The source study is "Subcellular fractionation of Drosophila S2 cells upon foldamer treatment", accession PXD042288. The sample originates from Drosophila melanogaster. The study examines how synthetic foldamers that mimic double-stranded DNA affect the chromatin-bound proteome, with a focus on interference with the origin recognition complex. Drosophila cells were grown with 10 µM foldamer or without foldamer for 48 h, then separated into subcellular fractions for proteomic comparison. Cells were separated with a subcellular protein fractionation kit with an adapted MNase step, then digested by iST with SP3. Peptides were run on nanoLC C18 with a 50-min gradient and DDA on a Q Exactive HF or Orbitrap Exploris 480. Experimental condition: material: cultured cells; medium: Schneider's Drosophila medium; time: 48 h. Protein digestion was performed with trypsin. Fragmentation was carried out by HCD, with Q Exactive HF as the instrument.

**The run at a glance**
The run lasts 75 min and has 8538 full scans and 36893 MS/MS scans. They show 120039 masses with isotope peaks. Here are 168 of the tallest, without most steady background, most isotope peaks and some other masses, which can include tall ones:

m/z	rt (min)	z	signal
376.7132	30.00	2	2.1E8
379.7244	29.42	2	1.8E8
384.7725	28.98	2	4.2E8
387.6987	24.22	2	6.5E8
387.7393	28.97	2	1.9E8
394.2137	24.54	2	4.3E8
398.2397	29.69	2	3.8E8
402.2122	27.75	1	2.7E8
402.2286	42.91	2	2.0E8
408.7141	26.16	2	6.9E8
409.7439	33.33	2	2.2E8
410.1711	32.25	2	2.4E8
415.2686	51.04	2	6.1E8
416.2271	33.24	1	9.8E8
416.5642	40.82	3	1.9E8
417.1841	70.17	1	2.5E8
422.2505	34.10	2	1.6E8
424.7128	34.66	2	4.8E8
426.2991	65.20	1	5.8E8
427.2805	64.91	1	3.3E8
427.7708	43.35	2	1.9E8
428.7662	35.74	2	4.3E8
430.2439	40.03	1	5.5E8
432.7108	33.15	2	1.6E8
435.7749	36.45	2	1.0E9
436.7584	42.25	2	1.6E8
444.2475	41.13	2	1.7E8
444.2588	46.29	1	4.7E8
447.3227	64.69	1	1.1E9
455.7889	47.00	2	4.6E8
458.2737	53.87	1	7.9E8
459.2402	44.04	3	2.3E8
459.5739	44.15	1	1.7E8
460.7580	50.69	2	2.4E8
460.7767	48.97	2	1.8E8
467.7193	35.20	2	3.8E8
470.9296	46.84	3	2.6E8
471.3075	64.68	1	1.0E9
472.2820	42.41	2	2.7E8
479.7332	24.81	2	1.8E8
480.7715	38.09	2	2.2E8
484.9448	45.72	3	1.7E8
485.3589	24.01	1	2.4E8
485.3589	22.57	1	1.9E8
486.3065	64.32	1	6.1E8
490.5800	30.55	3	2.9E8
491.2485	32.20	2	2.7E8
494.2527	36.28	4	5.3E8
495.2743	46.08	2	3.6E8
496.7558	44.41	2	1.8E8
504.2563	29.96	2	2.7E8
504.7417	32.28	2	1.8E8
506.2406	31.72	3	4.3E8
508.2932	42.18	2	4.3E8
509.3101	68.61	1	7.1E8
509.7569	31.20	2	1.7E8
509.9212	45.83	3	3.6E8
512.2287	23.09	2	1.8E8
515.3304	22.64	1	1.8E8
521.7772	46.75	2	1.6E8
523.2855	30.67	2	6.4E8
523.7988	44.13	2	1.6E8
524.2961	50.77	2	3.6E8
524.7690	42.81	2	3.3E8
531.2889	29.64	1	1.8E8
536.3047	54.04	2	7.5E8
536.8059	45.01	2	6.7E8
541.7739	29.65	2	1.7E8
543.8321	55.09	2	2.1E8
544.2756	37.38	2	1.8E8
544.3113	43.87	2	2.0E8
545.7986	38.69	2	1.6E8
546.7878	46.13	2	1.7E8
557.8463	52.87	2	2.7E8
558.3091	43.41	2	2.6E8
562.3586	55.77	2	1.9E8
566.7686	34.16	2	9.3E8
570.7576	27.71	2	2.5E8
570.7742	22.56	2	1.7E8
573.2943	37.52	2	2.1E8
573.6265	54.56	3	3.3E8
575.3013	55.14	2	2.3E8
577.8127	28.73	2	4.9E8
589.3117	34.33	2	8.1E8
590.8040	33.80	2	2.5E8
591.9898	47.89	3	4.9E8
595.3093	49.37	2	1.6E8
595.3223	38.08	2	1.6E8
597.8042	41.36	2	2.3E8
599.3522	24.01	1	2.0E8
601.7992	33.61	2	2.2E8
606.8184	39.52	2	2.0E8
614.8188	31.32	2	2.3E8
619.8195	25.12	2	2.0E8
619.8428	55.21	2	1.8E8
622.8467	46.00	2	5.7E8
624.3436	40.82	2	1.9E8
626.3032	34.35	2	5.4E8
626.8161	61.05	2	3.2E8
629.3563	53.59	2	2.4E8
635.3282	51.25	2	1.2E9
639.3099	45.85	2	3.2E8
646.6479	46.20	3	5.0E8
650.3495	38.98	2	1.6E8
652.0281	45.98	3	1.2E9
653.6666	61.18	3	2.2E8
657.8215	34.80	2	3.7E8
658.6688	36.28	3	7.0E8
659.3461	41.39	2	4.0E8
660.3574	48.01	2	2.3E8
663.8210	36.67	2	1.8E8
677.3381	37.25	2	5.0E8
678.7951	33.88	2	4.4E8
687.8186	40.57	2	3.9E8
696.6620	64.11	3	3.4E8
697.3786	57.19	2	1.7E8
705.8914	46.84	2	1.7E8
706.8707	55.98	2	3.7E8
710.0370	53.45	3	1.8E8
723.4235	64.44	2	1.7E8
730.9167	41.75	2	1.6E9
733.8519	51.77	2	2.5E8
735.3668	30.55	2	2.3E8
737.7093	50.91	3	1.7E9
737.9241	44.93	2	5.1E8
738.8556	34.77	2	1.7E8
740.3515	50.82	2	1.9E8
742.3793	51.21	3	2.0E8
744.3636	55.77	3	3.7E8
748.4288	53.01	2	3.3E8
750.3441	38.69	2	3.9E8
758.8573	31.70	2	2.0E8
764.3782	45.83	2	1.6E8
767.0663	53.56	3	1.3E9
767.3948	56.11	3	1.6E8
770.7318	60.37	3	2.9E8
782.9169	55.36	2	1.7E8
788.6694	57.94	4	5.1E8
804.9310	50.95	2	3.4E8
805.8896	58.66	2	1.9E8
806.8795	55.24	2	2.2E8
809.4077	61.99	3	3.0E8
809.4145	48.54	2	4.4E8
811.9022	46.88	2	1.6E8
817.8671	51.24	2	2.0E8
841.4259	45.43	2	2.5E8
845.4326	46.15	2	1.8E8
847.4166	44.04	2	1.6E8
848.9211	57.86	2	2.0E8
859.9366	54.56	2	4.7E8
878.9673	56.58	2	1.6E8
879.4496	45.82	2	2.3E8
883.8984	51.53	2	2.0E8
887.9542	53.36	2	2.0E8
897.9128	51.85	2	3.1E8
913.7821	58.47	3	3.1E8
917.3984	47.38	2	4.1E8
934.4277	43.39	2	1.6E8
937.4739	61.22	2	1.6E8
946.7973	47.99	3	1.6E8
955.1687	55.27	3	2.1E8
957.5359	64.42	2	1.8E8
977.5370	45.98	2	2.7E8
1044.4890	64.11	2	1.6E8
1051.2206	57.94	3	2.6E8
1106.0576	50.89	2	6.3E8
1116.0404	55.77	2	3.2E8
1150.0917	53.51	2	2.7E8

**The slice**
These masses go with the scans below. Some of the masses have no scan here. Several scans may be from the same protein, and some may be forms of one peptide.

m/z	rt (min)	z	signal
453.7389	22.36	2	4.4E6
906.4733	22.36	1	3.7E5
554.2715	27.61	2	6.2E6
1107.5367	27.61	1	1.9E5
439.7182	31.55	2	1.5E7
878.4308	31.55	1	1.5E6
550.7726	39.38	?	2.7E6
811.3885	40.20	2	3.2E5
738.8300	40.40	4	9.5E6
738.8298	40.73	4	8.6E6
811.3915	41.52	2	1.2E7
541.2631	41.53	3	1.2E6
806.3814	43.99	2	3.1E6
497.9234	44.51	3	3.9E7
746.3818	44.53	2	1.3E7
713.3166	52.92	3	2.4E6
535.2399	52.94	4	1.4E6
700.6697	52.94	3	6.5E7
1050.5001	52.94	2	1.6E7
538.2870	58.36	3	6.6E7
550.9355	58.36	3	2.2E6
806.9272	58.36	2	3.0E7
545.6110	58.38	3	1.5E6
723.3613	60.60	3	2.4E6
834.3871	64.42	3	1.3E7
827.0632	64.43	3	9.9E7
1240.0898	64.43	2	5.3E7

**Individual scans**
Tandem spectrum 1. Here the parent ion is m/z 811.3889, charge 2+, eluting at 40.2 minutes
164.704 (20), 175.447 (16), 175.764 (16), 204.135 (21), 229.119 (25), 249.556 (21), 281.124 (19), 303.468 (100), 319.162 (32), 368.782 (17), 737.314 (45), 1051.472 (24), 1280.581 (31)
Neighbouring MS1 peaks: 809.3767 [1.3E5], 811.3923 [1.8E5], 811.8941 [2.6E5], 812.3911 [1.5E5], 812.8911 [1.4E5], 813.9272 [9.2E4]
Identified fragments: {"y2": 204.135, "b2": 229.119, "y3": 319.162, "y7": 737.314, "y10": 1051.472, "y13": 1280.581}
ID: EVLGTAQSVGC[+58.0055]TVDGK, 90%

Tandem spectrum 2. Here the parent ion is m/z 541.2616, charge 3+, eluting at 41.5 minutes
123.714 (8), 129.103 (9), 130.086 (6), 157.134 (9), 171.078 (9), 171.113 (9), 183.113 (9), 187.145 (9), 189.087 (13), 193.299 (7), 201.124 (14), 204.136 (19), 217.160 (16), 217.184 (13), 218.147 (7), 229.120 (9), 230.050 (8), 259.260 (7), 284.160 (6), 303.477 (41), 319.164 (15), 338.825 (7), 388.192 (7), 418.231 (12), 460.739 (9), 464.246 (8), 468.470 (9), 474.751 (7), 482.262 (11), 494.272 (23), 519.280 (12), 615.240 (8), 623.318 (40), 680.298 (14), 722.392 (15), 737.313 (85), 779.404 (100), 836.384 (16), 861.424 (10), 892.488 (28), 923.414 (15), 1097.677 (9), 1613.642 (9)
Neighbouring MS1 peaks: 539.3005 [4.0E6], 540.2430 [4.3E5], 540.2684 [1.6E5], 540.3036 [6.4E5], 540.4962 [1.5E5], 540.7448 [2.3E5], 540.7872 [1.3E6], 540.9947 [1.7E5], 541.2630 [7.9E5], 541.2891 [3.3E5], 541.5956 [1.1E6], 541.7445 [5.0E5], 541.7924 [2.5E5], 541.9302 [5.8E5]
Same neutral mass as scan 1, at another charge. The peaks in common include scan 1's b2, y2, y3 and y7.
Identified fragments: {"y1-H2O": 129.103, "y1-NH3": 130.086, "a2": 201.124, "y2": 204.136, "b2": 229.120, "y3": 319.164, "y4": 418.231, "b5-H2O": 482.262, "y5": 519.280, "y6": 680.298, "y7": 737.313, "y8": 836.384, "y9": 923.414}
ID: EVLGTAQSVGC[+58.0055]TVDGK, 90%

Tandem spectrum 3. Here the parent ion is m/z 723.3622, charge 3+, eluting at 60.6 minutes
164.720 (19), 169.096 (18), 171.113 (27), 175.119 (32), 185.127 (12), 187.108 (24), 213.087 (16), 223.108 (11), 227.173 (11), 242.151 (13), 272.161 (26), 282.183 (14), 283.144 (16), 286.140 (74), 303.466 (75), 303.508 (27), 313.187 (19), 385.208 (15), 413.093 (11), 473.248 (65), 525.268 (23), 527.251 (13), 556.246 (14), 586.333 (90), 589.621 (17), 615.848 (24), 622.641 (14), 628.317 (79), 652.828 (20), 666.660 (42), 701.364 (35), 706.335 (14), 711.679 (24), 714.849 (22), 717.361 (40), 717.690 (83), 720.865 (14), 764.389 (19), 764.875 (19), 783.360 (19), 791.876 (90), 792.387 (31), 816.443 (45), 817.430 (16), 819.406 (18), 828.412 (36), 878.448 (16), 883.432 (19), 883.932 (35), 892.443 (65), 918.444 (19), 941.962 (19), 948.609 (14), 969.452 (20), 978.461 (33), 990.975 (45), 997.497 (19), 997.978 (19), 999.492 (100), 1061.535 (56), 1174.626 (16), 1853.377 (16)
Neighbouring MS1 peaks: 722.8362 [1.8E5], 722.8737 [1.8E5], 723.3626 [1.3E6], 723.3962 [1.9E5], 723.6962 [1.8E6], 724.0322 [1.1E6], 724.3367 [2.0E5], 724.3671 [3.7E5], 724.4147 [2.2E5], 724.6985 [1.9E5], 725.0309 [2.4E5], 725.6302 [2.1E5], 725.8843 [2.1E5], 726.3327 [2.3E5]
Identified fragments: no assignments
ID: unassigned

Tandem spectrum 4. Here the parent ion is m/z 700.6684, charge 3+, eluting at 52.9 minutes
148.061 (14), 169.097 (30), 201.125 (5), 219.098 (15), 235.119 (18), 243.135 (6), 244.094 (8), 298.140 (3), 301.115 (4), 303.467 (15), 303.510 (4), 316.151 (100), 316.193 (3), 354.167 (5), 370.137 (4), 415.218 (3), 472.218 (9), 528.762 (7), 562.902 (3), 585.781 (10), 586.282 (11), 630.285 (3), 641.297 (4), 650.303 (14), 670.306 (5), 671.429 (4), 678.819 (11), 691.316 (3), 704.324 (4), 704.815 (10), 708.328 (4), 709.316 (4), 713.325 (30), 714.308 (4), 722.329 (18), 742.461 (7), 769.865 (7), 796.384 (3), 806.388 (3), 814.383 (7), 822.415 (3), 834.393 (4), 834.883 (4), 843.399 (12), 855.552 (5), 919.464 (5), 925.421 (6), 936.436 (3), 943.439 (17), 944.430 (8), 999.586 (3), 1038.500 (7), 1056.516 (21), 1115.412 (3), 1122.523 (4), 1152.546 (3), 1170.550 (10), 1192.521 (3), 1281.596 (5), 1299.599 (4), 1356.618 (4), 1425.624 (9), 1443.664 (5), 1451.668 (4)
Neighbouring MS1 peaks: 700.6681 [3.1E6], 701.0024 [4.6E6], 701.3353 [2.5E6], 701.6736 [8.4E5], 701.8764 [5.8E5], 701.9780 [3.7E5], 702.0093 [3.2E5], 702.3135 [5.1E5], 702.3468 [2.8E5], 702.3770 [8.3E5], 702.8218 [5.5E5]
Identified fragments: {"y1": 148.061, "internal PA": 169.097, "internal SI": 201.125, "y2": 219.098, "b2": 235.119, "internal EL": 243.135, "internal NE": 244.094, "y3-H2O": 298.140, "internal NEG": 301.115, "y3": 316.151, "b3-H2O": 354.167, "y4": 415.218, "b8 2+": 472.218, "b9 2+": 528.762, "b10 2+": 585.781, "b5": 586.282, "b11-H2O 2+": 641.297, "b11 2+": 650.303, "b12-NH3 2+": 670.306, "b12 2+": 678.819, "b13-H2O 2+": 713.325, "b13 2+": 722.329, "b14-H2O 2+": 769.865, "b7-H2O": 796.384, "b7": 814.383, "b15-H2O 2+": 834.393, "b15-NH3 2+": 834.883, "b15 2+": 843.399, "b8-H2O": 925.421, "b8": 943.439, "b9-H2O": 1038.500, "b9": 1056.516, "b10-H2O": 1152.546, "b10": 1170.550, "b11-H2O": 1281.596, "b11": 1299.599, "b12": 1356.618, "b13-H2O": 1425.624, "b13": 1443.664}
ID: HPHDVIDELNEGSIEVPAE, 99%

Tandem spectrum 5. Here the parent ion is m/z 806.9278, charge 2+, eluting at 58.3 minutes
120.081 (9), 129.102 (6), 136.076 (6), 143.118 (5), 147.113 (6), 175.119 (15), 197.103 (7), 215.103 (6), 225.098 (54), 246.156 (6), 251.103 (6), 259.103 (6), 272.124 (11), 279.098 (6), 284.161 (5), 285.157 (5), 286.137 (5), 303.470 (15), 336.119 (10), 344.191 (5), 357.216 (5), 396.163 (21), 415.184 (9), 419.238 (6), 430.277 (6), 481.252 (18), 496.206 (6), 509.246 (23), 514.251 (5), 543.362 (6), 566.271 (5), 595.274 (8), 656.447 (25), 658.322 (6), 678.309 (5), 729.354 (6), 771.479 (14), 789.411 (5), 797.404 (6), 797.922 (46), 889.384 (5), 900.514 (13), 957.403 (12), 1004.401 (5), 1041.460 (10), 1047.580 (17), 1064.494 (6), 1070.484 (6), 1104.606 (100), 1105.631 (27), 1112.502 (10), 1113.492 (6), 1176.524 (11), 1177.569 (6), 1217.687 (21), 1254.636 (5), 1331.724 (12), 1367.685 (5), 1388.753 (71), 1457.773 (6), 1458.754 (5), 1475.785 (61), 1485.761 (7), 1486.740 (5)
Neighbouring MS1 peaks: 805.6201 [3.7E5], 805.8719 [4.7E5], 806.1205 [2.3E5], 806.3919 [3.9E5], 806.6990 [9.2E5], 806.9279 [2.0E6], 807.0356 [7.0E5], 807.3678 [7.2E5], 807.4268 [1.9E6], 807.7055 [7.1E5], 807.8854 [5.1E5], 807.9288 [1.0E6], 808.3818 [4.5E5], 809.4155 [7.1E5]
Identified fragments: {"imm(F)": 120.081, "y1": 175.119, "a2": 197.103, "b2": 225.098, "y2": 246.156, "internal SGN": 259.103, "internal GNI": 285.157, "b4": 396.163, "y4": 430.277, "a5": 481.252, "b5": 509.246, "y5": 543.362, "b6": 566.271, "y6": 656.447, "y7": 771.479, "p-H2O 2+": 797.922, "y8": 900.514, "b9": 957.403, "y9": 1047.580, "b10": 1070.484, "y10": 1104.606, "y11": 1217.687, "y12": 1331.724, "b13": 1367.685, "y13": 1388.753, "y14-H2O": 1457.773, "y14-NH3": 1458.754, "y14": 1475.785}
ID: HSGNIGFEDILAIAR, 99%

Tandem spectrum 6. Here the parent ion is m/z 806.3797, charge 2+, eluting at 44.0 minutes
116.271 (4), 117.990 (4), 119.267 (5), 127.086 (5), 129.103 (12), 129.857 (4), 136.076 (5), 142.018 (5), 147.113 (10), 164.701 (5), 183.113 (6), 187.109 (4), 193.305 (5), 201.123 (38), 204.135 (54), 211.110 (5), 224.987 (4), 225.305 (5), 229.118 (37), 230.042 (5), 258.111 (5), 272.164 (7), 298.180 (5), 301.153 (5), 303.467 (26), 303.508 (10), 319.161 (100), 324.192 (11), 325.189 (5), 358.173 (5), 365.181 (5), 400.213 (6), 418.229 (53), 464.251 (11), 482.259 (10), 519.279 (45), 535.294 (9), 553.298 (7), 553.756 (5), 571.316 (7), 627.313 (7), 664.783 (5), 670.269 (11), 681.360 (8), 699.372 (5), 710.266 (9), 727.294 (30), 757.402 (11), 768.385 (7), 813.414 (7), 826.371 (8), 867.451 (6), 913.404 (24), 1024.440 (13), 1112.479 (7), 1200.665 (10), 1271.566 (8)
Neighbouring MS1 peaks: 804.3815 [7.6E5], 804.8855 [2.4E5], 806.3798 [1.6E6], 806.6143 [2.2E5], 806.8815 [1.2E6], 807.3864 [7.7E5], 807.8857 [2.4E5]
Identified fragments: {"y1-H2O": 129.103, "y1": 147.113, "y2-NH3": 187.109, "a2": 201.123, "y2": 204.135, "b2-H2O": 211.110, "b2": 229.118, "internal LGT": 272.164, "y3-H2O": 301.153, "y3": 319.161, "b3-H2O": 324.192, "internal GTAQ": 358.173, "y4-H2O": 400.213, "y4": 418.229, "b5-H2O": 482.259, "y5": 519.279, "b6-H2O": 553.298, "b6": 571.316, "y6": 670.269, "b7-H2O": 681.360, "b7": 699.372, "y7-NH3": 710.266, "y7": 727.294, "b8-H2O": 768.385, "y8": 826.371, "b9-H2O": 867.451, "y9": 913.404, "y10-NH3": 1024.440, "y11": 1112.479}
ID: EVLGTAQSVGC[+47.9847]TVDGK, 40%

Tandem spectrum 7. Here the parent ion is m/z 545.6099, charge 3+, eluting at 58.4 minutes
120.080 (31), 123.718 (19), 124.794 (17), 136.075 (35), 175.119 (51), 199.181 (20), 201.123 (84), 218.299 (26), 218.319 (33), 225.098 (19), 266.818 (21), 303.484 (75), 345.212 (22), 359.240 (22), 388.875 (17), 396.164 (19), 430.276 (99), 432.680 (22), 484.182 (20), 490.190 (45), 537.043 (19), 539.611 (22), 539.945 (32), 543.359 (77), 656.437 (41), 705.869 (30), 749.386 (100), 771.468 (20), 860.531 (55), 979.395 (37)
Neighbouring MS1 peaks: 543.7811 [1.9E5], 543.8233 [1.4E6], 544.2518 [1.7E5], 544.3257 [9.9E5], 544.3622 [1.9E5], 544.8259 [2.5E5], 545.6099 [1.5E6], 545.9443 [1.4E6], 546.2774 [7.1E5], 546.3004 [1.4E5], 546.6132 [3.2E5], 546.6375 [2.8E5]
Against scan 5, this peptide measures about 21.97 Da heavier. Shared peaks include scan 5's b2, b4, y1, y4, y5, y6 and y7.
Identified fragments: {"imm(F)": 120.080, "y1": 175.119, "b2": 225.098, "y3": 359.240, "b4": 396.164, "y4": 430.276, "b8 2+": 432.680, "p-H2O 3+": 539.611, "p-H2O 3+ iso1": 539.945, "y5": 543.359, "y6": 656.437, "y13 2+": 705.869, "y14 2+": 749.386, "y7": 771.468, "b9": 979.395}
ID: HSGNIGFEDILAIAR plus a sodium ion in place of a proton (+21.982 Da), site not determined, 90%

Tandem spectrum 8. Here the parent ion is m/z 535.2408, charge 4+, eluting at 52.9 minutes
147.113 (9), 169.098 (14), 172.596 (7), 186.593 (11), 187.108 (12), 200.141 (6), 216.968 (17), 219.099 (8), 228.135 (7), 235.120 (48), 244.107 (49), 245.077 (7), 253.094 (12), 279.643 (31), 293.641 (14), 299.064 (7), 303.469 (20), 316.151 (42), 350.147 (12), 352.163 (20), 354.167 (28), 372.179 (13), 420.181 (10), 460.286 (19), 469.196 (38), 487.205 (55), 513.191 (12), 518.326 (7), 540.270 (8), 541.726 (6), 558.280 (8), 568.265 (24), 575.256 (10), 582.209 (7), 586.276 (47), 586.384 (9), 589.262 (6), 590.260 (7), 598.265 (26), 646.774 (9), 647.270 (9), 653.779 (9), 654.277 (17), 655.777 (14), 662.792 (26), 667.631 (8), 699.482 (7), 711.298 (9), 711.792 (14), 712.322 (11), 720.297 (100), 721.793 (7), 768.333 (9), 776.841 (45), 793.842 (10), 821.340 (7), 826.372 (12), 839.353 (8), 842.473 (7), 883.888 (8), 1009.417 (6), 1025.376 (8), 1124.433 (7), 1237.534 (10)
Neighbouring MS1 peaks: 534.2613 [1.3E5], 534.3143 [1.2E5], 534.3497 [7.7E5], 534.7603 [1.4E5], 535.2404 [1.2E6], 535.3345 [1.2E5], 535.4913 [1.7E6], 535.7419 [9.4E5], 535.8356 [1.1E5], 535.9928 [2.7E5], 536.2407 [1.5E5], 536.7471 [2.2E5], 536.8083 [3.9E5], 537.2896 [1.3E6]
Relative to scan 4, this peptide measures about 37.95 Da heavier. Recurring here: scan 4's b2, b5, y2 and y3.
Identified fragments: {"b3 2+": 186.593, "y2": 219.099, "b2": 235.120, "b4 2+": 244.107, "b5 2+": 293.641, "y3": 316.151, "internal PHD": 350.147, "internal HDV": 352.163, "b3-H2O": 354.167, "b3": 372.179, "b4-H2O": 469.196, "b4": 487.205, "a5": 558.280, "b5-H2O": 568.265, "b15 3+": 575.256, "b5": 586.276, "y8-H2O": 821.340, "y8": 839.353}
ID: HPHDVIDELNEGSIEVPAE + a potassium ion in place of a proton (+37.956 Da) (site open), 90%

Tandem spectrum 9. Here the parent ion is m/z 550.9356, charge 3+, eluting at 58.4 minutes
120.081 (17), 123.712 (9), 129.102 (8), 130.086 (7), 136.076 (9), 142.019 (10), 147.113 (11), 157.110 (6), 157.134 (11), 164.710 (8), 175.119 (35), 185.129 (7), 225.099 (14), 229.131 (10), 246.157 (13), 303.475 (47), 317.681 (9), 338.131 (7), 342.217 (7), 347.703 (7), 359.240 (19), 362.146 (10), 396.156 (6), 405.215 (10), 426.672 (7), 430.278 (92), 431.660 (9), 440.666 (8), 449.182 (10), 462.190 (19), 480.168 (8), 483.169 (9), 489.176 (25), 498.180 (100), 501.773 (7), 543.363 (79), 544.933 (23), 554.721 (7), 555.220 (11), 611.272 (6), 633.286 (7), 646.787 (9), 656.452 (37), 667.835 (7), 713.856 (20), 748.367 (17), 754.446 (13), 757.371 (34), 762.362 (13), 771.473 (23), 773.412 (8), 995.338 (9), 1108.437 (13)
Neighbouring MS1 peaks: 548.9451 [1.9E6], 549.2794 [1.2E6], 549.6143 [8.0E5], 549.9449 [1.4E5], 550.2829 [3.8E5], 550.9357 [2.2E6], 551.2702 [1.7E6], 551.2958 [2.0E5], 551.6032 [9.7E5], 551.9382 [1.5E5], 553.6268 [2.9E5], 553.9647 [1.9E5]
Against scan 5, the neutral mass is about 37.94 Da heavier. The peaks in common include scan 5's b2, y1, y2, y4, y5, y6 and y7. Moved by the same mass: that scan's b10 to 1108.437.
Identified fragments: {"imm(F)": 120.081, "y1-H2O": 157.110, "internal LA-CO": 157.134, "y1": 175.119, "internal LA": 185.129, "b2": 225.099, "y2-NH3": 229.131, "y2": 246.157, "y3-NH3": 342.217, "y3": 359.240, "y4": 430.278, "b8-H2O 2+": 431.660, "b8 2+": 440.666, "b9-H2O 2+": 489.176, "b9 2+": 498.180, "y5": 543.363, "p-H2O 3+": 544.933, "b10 2+": 554.721, "b11 2+": 611.272, "b12 2+": 646.787, "y6": 656.452, "y13 2+": 713.856, "y14-H2O 2+": 748.367, "y7-NH3": 754.446, "y14 2+": 757.371, "y7": 771.473, "b10": 1108.437}
ID: HSGNIGFEDILAIAR with a calcium ion in place of two protons (+37.947 Da); the site is not settled, 90%

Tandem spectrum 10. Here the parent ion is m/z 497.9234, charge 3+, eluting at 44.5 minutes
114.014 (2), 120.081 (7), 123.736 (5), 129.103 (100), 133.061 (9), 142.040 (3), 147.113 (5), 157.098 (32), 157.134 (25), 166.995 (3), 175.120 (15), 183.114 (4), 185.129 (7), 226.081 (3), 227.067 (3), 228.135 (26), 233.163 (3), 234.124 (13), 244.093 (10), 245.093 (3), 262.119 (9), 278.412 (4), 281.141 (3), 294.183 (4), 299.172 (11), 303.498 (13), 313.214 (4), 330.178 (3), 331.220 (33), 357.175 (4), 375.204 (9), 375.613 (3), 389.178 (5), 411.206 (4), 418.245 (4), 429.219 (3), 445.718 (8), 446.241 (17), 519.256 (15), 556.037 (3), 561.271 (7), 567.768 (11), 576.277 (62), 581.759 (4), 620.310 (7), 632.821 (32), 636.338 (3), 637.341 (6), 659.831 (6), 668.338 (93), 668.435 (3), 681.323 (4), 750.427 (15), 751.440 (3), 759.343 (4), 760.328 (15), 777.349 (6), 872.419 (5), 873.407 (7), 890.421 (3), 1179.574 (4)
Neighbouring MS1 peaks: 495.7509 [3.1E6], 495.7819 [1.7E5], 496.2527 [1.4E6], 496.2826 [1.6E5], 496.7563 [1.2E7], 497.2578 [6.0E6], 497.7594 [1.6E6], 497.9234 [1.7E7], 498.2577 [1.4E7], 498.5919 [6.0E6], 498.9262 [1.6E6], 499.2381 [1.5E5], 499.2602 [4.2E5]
Identified fragments: {"imm(F)": 120.081, "a2": 129.103, "b2": 157.098, "internal AI-CO": 157.134, "y1": 175.120, "internal AI": 185.129, "b3": 228.135, "internal NF-CO": 234.124, "internal NF": 262.119, "y4 2+": 281.141, "internal AIN": 299.172, "y2": 331.220, "internal INF": 375.204, "y6 2+": 389.178, "y3-NH3": 429.219, "y7 2+": 445.718, "y3": 446.241, "y8 2+": 519.256, "y4": 561.271, "y9-NH3 2+": 567.768, "y9 2+": 576.277, "y10 2+": 632.821, "y11-NH3 2+": 659.831, "y11 2+": 668.338, "y6-H2O": 759.343, "y6-NH3": 760.328, "y6": 777.349, "y7-H2O": 872.419, "y7-NH3": 873.407, "y7": 890.421}
ID: GVAINFITDDDRR, 99%

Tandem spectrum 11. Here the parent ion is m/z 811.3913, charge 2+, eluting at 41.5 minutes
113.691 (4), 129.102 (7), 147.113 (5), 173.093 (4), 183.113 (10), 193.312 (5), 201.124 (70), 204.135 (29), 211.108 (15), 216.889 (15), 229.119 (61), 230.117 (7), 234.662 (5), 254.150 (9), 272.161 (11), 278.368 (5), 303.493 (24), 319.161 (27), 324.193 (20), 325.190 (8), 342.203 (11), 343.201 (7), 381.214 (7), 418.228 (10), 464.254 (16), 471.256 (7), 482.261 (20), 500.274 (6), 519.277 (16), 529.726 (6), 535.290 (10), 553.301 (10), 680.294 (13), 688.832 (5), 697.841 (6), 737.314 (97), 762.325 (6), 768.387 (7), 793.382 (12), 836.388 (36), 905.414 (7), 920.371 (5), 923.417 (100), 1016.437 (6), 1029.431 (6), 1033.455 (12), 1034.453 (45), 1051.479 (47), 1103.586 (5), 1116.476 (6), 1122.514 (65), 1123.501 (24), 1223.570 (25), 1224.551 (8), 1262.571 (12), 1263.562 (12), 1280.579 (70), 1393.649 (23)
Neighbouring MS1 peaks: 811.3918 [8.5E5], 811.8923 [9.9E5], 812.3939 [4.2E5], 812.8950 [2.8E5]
The same precursor as scan 1. Shared peaks include that scan's b2, y2, y3, y7, y10 and y13.
Identified fragments: {"y1-H2O": 129.102, "y1": 147.113, "internal TA": 173.093, "a2": 201.124, "y2": 204.135, "b2-H2O": 211.108, "b2": 229.119, "internal LGT-H2O": 254.150, "internal LGT": 272.161, "y3": 319.161, "b3-H2O": 324.193, "b3": 342.203, "internal LGTA": 343.201, "b4-H2O": 381.214, "y4": 418.228, "b5-H2O": 482.261, "b5": 500.274, "y5": 519.277, "b6-H2O": 553.301, "y6": 680.294, "y14-NH3 2+": 688.832, "y7": 737.314, "b8-H2O": 768.387, "y8": 836.388, "y9-H2O": 905.414, "y9": 923.417, "y10-H2O": 1033.455, "y10-NH3": 1034.453, "y10": 1051.479, "y11": 1122.514, "y12": 1223.570, "y13-H2O": 1262.571, "y13-NH3": 1263.562, "y13": 1280.579, "y14": 1393.649}
ID: EVLGTAQSVGC[+58.0055]TVDGK, 90%

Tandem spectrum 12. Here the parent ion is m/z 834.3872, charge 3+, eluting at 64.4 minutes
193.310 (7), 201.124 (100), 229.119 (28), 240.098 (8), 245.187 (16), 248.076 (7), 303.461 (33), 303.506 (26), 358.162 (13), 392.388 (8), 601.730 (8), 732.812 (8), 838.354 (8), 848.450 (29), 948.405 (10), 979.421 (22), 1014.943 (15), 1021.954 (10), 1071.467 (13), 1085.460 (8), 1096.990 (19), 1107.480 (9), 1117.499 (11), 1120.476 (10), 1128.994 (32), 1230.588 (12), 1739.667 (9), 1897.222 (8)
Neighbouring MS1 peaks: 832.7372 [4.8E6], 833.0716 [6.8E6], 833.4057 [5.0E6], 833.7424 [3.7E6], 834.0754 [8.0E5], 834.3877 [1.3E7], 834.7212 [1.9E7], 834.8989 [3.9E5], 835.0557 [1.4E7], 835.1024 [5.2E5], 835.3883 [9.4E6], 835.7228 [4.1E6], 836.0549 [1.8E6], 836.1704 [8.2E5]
Identified fragments: {"a2": 201.124, "b2": 229.119, "y2": 245.187, "b3": 358.162, "b13 2+": 838.354, "b16 2+": 979.421, "b9-H2O": 1117.499, "b19-NH3 2+": 1120.476, "b19 2+": 1128.994, "b10-H2O": 1230.588}
ID: DIEQFYHTTIEEM[+15.9949]PANIADLI with a sodium ion in place of a proton (+21.982 Da) (unlocalised), 40%

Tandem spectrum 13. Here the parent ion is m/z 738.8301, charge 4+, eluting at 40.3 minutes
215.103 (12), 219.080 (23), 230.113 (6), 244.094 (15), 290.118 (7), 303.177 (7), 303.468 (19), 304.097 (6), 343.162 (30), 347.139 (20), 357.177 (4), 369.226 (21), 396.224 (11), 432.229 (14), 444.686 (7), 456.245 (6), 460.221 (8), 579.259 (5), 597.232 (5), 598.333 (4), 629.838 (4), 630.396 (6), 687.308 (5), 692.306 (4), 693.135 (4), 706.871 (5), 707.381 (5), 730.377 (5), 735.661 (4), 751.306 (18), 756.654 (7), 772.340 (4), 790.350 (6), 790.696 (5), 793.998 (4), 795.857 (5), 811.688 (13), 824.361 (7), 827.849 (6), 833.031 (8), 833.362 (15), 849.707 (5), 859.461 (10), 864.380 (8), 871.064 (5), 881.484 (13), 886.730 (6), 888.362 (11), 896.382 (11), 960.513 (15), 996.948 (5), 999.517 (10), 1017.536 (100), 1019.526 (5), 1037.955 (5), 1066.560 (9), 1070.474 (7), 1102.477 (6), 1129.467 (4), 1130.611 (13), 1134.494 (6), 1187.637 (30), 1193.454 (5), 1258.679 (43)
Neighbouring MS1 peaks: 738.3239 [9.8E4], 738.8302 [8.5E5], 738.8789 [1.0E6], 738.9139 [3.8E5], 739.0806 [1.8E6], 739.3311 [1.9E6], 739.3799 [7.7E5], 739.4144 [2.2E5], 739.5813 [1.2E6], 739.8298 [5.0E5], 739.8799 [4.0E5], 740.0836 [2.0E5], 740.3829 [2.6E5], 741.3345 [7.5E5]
Identified fragments: {"b2": 215.103, "y2": 303.177, "b3": 343.162, "y7 2+": 444.686, "b4": 456.245, "y4": 579.259, "y6-CH4SO": 687.308, "y6": 751.306, "y19 3+": 756.654, "y7-CH4SO": 824.361, "y21 3+": 833.031, "y21 3+ iso1": 833.362, "y7": 888.362, "y19-CH4SO 2+": 1102.477, "y19 2+": 1134.494}
ID: VDQLTQEMSIHNFTVSAM[+31.9898]HGDM[+15.9949]EQR, 25%; or VDQLTQEM[+31.9898]SIHNFTVSAMHGDM[+15.9949]EQR, 15%
Same sequence; the site is what is uncertain.

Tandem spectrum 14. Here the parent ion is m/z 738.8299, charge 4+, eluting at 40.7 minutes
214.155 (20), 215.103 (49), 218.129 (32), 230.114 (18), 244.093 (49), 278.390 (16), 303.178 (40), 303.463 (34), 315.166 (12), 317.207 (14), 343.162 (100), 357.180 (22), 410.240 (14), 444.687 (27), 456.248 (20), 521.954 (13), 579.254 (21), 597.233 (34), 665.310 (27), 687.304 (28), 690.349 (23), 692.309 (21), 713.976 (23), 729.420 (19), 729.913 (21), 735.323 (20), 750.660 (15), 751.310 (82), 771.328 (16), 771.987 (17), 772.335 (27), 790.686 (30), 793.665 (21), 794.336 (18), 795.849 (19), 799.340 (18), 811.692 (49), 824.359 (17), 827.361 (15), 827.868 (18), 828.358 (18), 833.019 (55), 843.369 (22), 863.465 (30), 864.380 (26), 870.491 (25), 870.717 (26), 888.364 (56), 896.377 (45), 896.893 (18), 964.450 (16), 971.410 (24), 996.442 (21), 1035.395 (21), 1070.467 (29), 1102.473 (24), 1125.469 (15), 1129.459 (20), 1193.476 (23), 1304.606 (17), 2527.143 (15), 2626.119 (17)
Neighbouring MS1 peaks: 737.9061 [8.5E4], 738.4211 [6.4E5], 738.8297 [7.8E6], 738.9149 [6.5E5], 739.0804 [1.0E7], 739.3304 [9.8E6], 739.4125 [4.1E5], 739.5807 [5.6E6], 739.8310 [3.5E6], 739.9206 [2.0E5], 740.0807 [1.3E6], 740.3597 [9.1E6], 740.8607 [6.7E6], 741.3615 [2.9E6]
Identified fragments: {"b2": 215.103, "y2": 303.178, "a3": 315.166, "b3": 343.162, "internal DQL": 357.180, "b4": 456.248, "y10 2+": 597.233, "y6": 735.323, "y20 3+": 799.340, "y21 3+": 833.019, "y22 3+": 870.717, "y15 2+": 896.377, "y17 2+": 996.442, "y8": 1035.395, "y19-H2O 2+": 1125.469, "y10": 1193.476}
ID: VDQLTQEM[+15.9949]SIHNFTVSAM[+31.9898]HGDMEQR, 20%; or VDQLTQEMSIHNFTVSAM[+31.9898]HGDM[+15.9949]EQR, 15%
Same sequence; the site is what is uncertain.

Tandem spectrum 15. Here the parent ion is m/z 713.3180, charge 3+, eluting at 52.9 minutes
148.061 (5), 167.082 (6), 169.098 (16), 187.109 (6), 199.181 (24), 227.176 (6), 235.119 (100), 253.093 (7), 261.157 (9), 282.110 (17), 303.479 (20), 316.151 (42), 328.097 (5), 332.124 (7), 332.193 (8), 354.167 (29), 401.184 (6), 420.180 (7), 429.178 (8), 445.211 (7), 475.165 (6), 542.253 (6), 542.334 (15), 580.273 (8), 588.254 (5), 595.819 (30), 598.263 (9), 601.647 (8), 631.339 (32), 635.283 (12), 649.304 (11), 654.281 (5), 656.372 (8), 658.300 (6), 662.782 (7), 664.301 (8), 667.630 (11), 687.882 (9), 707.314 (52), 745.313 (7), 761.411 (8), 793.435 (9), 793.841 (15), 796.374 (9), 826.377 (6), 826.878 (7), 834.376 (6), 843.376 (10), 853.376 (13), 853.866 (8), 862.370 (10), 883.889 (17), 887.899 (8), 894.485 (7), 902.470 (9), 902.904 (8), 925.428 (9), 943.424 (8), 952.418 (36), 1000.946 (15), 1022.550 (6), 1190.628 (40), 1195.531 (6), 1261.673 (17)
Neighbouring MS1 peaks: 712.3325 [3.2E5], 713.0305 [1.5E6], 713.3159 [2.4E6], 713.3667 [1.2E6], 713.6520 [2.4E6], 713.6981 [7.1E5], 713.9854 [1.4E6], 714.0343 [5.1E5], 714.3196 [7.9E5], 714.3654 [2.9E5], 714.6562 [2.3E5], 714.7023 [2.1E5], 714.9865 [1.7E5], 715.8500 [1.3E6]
Identified fragments: {"y1": 148.061, "b2": 235.119, "y3": 316.151, "b3-H2O": 354.167, "y17 3+": 635.283, "y18 3+": 667.630, "p-H2O 3+": 707.314, "b7-H2O": 796.374, "b15 2+": 862.370, "b16-H2O 2+": 902.904, "b8-H2O": 925.428, "b8": 943.424, "y17 2+": 952.418, "y18 2+": 1000.946, "y11": 1195.531}
ID: HPHDVIDELNEGSIEVPAE plus a calcium ion in place of two protons (+37.947 Da), site not determined, 40%

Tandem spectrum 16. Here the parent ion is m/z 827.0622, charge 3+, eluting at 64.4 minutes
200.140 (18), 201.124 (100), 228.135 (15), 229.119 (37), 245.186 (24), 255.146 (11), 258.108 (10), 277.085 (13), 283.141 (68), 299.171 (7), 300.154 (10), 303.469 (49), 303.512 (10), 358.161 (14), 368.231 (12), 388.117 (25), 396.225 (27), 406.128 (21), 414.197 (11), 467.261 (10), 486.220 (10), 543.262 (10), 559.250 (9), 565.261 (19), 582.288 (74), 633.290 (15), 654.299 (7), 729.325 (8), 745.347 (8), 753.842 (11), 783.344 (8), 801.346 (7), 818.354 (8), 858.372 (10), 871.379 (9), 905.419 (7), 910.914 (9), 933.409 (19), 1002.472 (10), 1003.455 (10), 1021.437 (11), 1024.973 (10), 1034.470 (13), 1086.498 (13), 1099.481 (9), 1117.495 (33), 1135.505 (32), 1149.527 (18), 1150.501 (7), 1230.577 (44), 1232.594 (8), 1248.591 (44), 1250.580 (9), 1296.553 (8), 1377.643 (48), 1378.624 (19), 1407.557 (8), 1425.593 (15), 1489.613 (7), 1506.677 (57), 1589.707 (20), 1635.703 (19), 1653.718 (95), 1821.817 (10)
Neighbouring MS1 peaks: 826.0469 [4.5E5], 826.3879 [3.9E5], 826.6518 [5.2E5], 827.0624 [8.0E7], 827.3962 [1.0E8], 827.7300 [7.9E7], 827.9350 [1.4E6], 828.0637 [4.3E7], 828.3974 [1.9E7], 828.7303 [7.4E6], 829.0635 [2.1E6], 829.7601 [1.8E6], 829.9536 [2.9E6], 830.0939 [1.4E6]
Identified fragments: {"internal NI-CO": 200.140, "a2": 201.124, "internal NI": 228.135, "b2": 229.119, "y2": 245.186, "internal EQ": 258.108, "internal EM[+15.9949]": 277.085, "internal PAN": 283.141, "internal ANI": 299.171, "internal IAD": 300.154, "b3": 358.161, "internal EEM[+15.9949]-H2O": 388.117, "internal PANI": 396.225, "internal EEM[+15.9949]": 406.128, "internal NIAD": 414.197, "internal PANIA": 467.261, "b4": 486.220, "b9-H2O 2+": 559.250, "internal PANIAD": 582.288, "b5": 633.290, "b12 2+": 753.842, "b13-H2O 2+": 818.354, "a7": 905.419, "b7": 933.409, "b17 2+": 1024.973, "b8": 1034.470, "b9-H2O": 1117.495, "b9": 1135.505, "b10-H2O": 1230.577, "b10": 1248.591, "b11": 1377.643, "b12": 1506.677, "b13-CH4SO": 1589.707, "b13-H2O": 1635.703, "b13": 1653.718, "b15": 1821.817}
ID: DIEQFYHTTIEEM[+15.9949]PANIADLI, 99%

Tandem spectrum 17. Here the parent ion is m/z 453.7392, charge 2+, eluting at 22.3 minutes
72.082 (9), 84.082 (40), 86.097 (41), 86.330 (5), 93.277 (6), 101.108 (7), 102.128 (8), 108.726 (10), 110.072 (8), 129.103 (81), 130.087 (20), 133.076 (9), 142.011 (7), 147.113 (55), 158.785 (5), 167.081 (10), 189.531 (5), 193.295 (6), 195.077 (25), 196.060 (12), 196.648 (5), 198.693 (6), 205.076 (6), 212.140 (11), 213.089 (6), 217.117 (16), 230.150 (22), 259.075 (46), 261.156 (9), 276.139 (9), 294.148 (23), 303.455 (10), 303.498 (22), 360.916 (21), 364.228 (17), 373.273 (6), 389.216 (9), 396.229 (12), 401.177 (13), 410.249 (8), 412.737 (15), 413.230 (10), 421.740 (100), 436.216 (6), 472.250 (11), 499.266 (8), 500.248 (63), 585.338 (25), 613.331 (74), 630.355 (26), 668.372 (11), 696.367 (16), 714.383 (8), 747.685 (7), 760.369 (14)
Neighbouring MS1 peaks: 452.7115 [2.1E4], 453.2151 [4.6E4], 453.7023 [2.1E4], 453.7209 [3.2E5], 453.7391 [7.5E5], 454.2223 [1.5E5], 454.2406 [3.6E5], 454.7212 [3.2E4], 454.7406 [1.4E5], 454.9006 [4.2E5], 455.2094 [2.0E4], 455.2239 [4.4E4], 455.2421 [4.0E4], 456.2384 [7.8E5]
Identified fragments: {"imm(V)": 72.082, "imm(K-NH3)": 84.082, "imm(L/I)": 86.097, "imm(K)": 101.108, "y1-H2O": 129.103, "y1-NH3": 130.087, "y1": 147.113, "y2-CH4SO": 230.150, "y2-H2O": 276.139, "y2": 294.148, "y6-CH4SO 2+": 364.228, "y6 2+": 396.229, "b3": 401.177, "p-CH4SO 2+": 421.740, "a4": 472.250, "b4": 500.248, "a5": 585.338, "b5": 613.331, "b6-CH4SO": 696.367, "b6": 760.369}
ID: DREVIM[+15.9949]K, 98%

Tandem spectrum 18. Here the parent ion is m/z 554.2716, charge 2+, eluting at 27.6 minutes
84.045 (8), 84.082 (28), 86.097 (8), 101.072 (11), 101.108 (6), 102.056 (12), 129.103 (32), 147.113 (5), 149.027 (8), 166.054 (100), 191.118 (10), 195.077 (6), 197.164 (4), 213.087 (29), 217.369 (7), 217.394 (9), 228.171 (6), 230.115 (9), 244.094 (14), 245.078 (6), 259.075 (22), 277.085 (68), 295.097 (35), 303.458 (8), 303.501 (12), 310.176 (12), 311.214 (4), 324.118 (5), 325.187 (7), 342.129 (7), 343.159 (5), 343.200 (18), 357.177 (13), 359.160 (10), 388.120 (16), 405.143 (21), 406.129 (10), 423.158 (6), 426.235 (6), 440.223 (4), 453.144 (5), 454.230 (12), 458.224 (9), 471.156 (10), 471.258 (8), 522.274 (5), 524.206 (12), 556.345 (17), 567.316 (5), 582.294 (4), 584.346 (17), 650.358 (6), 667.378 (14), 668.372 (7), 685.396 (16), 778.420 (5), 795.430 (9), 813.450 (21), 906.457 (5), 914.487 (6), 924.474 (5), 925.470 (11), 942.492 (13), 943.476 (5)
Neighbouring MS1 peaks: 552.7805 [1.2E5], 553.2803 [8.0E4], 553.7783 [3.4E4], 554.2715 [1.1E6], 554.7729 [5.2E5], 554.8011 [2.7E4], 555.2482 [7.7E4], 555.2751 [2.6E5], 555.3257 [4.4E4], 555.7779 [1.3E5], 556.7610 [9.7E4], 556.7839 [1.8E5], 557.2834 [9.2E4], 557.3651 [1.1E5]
Identified fragments: {"imm(E-H2O)": 84.045, "imm(K-NH3)": 84.082, "imm(L/I)": 86.097, "imm(Q)": 101.072, "a1": 101.108, "imm(E)": 102.056, "y1": 166.054, "b2": 228.171, "internal TQ": 230.115, "internal DQ": 244.094, "y2-H2O": 277.085, "y2": 295.097, "b3-H2O": 325.187, "b3": 343.200, "internal DQL": 357.177, "y3-CH4SO": 359.160, "y3-H2O": 405.143, "y3-NH3": 406.129, "y3": 423.158, "b4-NH3": 454.230, "internal DQLT": 458.224, "b4": 471.258, "p-CH4SO 2+": 522.274, "y4": 524.206, "a5": 556.345, "b5-NH3": 567.316, "b5": 584.346, "b6-H2O": 667.378, "b6-NH3": 668.372, "b6": 685.396, "b7-H2O": 795.430, "b7": 813.450, "b8-H2O": 924.474, "b8-NH3": 925.470, "b8": 942.492}
ID: KVDQLTQEM[+15.9949], 99%

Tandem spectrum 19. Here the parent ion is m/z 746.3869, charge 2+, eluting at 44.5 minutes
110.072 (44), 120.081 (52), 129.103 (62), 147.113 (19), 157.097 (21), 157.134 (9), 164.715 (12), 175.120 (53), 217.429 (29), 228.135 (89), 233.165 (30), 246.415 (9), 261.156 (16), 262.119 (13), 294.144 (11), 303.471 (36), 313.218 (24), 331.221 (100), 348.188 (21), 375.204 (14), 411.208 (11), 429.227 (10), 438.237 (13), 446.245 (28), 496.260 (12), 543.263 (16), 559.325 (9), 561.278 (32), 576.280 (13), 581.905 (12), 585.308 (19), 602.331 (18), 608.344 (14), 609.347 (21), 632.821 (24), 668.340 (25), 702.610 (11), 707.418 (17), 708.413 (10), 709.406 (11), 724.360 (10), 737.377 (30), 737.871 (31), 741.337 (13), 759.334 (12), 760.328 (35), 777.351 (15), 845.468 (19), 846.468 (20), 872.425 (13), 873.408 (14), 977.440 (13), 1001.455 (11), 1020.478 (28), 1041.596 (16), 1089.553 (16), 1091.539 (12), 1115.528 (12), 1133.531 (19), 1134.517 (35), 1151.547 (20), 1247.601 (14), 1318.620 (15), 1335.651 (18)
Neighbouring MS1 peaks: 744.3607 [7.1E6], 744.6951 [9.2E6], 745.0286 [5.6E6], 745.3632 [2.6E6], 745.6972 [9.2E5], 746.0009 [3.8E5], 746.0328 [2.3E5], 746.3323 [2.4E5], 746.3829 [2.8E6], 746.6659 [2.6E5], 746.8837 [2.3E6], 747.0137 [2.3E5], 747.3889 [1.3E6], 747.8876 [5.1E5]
The same neutral mass as scan 10, at another charge and at about the same time. The peaks in common include that scan's y1, y2, y3, y4, y6, y9 2+, y10 2+ and y11 2+.
Identified fragments: {"imm(F)": 120.081, "a2": 129.103, "b2": 157.097, "y1": 175.120, "b3": 228.135, "internal NF": 262.119, "y2": 331.221, "internal INF": 375.204, "b5-NH3": 438.237, "y3": 446.245, "y4-H2O": 543.263, "y4": 561.278, "y9 2+": 576.280, "b6-NH3": 585.308, "b6": 602.331, "y10 2+": 632.821, "y11 2+": 668.340, "p-H2O 2+": 737.377, "p-NH3 2+": 737.871, "y6-H2O": 759.334, "y6-NH3": 760.328, "y6": 777.351, "y7-H2O": 872.425, "y7-NH3": 873.408, "y8-NH3": 1020.478, "y9-H2O": 1133.531, "y9-NH3": 1134.517, "y9": 1151.547, "y10-NH3": 1247.601}
ID: GVAINFITDDDRR, 90%

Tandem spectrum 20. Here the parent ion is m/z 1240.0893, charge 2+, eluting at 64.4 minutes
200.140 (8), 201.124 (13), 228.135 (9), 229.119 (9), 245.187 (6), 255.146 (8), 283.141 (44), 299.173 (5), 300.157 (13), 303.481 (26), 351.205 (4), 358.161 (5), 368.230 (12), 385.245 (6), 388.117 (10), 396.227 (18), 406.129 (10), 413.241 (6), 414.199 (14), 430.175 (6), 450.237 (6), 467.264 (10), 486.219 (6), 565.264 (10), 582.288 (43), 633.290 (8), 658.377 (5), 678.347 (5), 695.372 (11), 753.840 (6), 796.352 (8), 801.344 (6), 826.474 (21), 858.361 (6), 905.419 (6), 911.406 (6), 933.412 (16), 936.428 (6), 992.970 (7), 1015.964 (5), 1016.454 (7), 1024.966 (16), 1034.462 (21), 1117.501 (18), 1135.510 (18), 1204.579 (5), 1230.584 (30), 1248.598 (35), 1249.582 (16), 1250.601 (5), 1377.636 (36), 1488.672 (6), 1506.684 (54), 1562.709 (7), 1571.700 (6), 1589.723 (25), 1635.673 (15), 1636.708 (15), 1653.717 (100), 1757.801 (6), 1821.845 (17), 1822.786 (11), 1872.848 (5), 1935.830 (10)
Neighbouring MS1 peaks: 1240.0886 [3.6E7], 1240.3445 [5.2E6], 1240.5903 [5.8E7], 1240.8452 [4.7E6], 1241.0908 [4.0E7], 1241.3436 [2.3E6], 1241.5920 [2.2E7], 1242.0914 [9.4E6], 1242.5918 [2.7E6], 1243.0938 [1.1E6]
The same neutral mass as scan 16, at another charge and at about the same time. Recurring here: scan 16's b9, b10, b11, b12, b12 2+, b13, b17 2+ and y2.
Identified fragments: {"internal NI-CO": 200.140, "a2": 201.124, "internal NI": 228.135, "b2": 229.119, "y2": 245.187, "internal PAN": 283.141, "internal ANI": 299.173, "internal IAD": 300.157, "b3": 358.161, "internal EEM[+15.9949]-H2O": 388.117, "internal PANI": 396.227, "internal EEM[+15.9949]": 406.129, "y4-H2O": 413.241, "internal NIAD": 414.199, "internal M[+15.9949]PAN": 430.175, "internal PANIA": 467.264, "b4": 486.219, "internal PANIAD": 582.288, "b5": 633.290, "y6": 658.377, "b12 2+": 753.840, "b6": 796.352, "y8": 826.474, "a7": 905.419, "b15 2+": 911.406, "b7": 933.412, "b17-H2O 2+": 1015.964, "b8-H2O": 1016.454, "b17 2+": 1024.966, "b8": 1034.462, "b9-H2O": 1117.501, "b9": 1135.510, "b10-H2O": 1230.584, "b10": 1248.598, "b11": 1377.636, "b12-H2O": 1488.672, "b12": 1506.684, "b13-CH4SO": 1589.723, "b13": 1653.717, "b15-CH4SO": 1757.801, "b16": 1935.830}
ID: DIEQFYHTTIEEM[+15.9949]PANIADLI, 99%

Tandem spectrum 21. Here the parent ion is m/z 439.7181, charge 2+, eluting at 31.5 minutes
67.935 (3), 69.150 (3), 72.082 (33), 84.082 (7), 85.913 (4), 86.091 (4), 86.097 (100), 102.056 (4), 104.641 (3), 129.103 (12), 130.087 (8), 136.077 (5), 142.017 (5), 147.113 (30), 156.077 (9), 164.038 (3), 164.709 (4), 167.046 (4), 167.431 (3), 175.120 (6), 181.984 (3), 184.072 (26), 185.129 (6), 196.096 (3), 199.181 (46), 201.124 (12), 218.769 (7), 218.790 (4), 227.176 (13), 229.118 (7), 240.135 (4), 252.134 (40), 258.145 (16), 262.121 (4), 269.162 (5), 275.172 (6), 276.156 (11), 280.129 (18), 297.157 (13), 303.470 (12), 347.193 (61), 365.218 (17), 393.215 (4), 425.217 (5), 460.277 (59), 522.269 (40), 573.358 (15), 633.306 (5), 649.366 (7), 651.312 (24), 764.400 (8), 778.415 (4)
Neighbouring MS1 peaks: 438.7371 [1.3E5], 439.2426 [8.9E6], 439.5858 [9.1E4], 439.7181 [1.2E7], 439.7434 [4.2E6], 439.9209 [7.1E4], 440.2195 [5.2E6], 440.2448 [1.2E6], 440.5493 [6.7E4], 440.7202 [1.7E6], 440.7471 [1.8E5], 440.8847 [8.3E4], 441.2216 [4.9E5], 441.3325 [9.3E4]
Identified fragments: {"imm(V)": 72.082, "imm(K-NH3)": 84.082, "imm(L/I)": 86.097, "imm(E)": 102.056, "y1-H2O": 129.103, "y1-NH3": 130.087, "y1": 147.113, "y3": 393.215, "y4": 522.269, "y5-H2O": 633.306, "y5": 651.312, "y6": 764.400}
ID: NLEEM[+15.9949]VK, 85%

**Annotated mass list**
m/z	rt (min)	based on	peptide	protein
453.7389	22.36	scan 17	DREVIM[+15.9949]K	eIF4A
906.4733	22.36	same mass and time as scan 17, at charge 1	DREVIM[+15.9949]K	eIF4A
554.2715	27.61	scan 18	KVDQLTQEM[+15.9949]	eIF4A
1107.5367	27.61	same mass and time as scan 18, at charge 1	KVDQLTQEM[+15.9949]	eIF4A
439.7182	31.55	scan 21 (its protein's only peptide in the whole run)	NLEEM[+15.9949]VK	Root (rests on one peptide)
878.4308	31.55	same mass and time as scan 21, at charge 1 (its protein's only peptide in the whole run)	NLEEM[+15.9949]VK	Root (rests on one peptide)
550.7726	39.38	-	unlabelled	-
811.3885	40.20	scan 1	EVLGTAQSVGC[+58.0055]TVDGK	RpL12
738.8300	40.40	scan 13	VDQLTQEMSIHNFTVSAM[+31.9898]HGDM[+15.9949]EQR (only a guess)	eIF4A, if the peptide is right
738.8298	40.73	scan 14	VDQLTQEM[+15.9949]SIHNFTVSAM[+31.9898]HGDMEQR (only a guess)	eIF4A, if the peptide is right
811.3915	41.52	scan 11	EVLGTAQSVGC[+58.0055]TVDGK	RpL12
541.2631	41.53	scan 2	EVLGTAQSVGC[+58.0055]TVDGK	RpL12
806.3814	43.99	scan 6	EVLGTAQSVGC[+47.9847]TVDGK (only a guess)	RpL12, if the peptide is right
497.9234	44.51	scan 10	GVAINFITDDDRR	eIF4A
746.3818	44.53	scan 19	GVAINFITDDDRR	eIF4A
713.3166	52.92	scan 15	HPHDVIDELNEGSIEVPAE plus a calcium ion in place of two protons (+37.947 Da), site not determined (only a guess)	RpL12, if the peptide is right
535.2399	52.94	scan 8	HPHDVIDELNEGSIEVPAE + a potassium ion in place of a proton (+37.956 Da) (site open)	RpL12
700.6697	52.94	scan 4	HPHDVIDELNEGSIEVPAE	RpL12
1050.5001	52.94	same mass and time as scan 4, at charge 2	HPHDVIDELNEGSIEVPAE	RpL12
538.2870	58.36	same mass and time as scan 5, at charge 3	HSGNIGFEDILAIAR	RpL12
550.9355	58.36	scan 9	HSGNIGFEDILAIAR and a calcium ion in place of two protons (+37.947 Da), position not fixed by the fragments	RpL12
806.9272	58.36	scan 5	HSGNIGFEDILAIAR	RpL12
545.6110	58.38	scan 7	HSGNIGFEDILAIAR with a sodium ion in place of a proton (+21.982 Da); the site is not settled	RpL12
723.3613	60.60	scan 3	unlabelled	-
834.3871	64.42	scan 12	DIEQFYHTTIEEM[+15.9949]PANIADLI + a sodium ion in place of a proton (+21.982 Da) (site open) (only a guess)	eIF4A, if the peptide is right
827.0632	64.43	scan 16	DIEQFYHTTIEEM[+15.9949]PANIADLI	eIF4A
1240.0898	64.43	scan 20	DIEQFYHTTIEEM[+15.9949]PANIADLI	eIF4A

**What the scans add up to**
- Scans 1, 2, 4, 5, 7, 8, 9 and 11: 3 peptides of Large ribosomal subunit protein uL11 (RpL12, Q4V5X9). These scans cover residues 242-256 and 273-307 of its 307 residues. Scans 6 and 15 may belong here too.
- Scans 10, 16, 17, 18, 19 and 20: 4 peptides of Eukaryotic initiation factor 4A (eIF4A, Q02748). These scans cover residues 281-289, 307-313, 367-379 and 383-403 of its 403 residues. Scans 12, 13 and 14 may belong here too.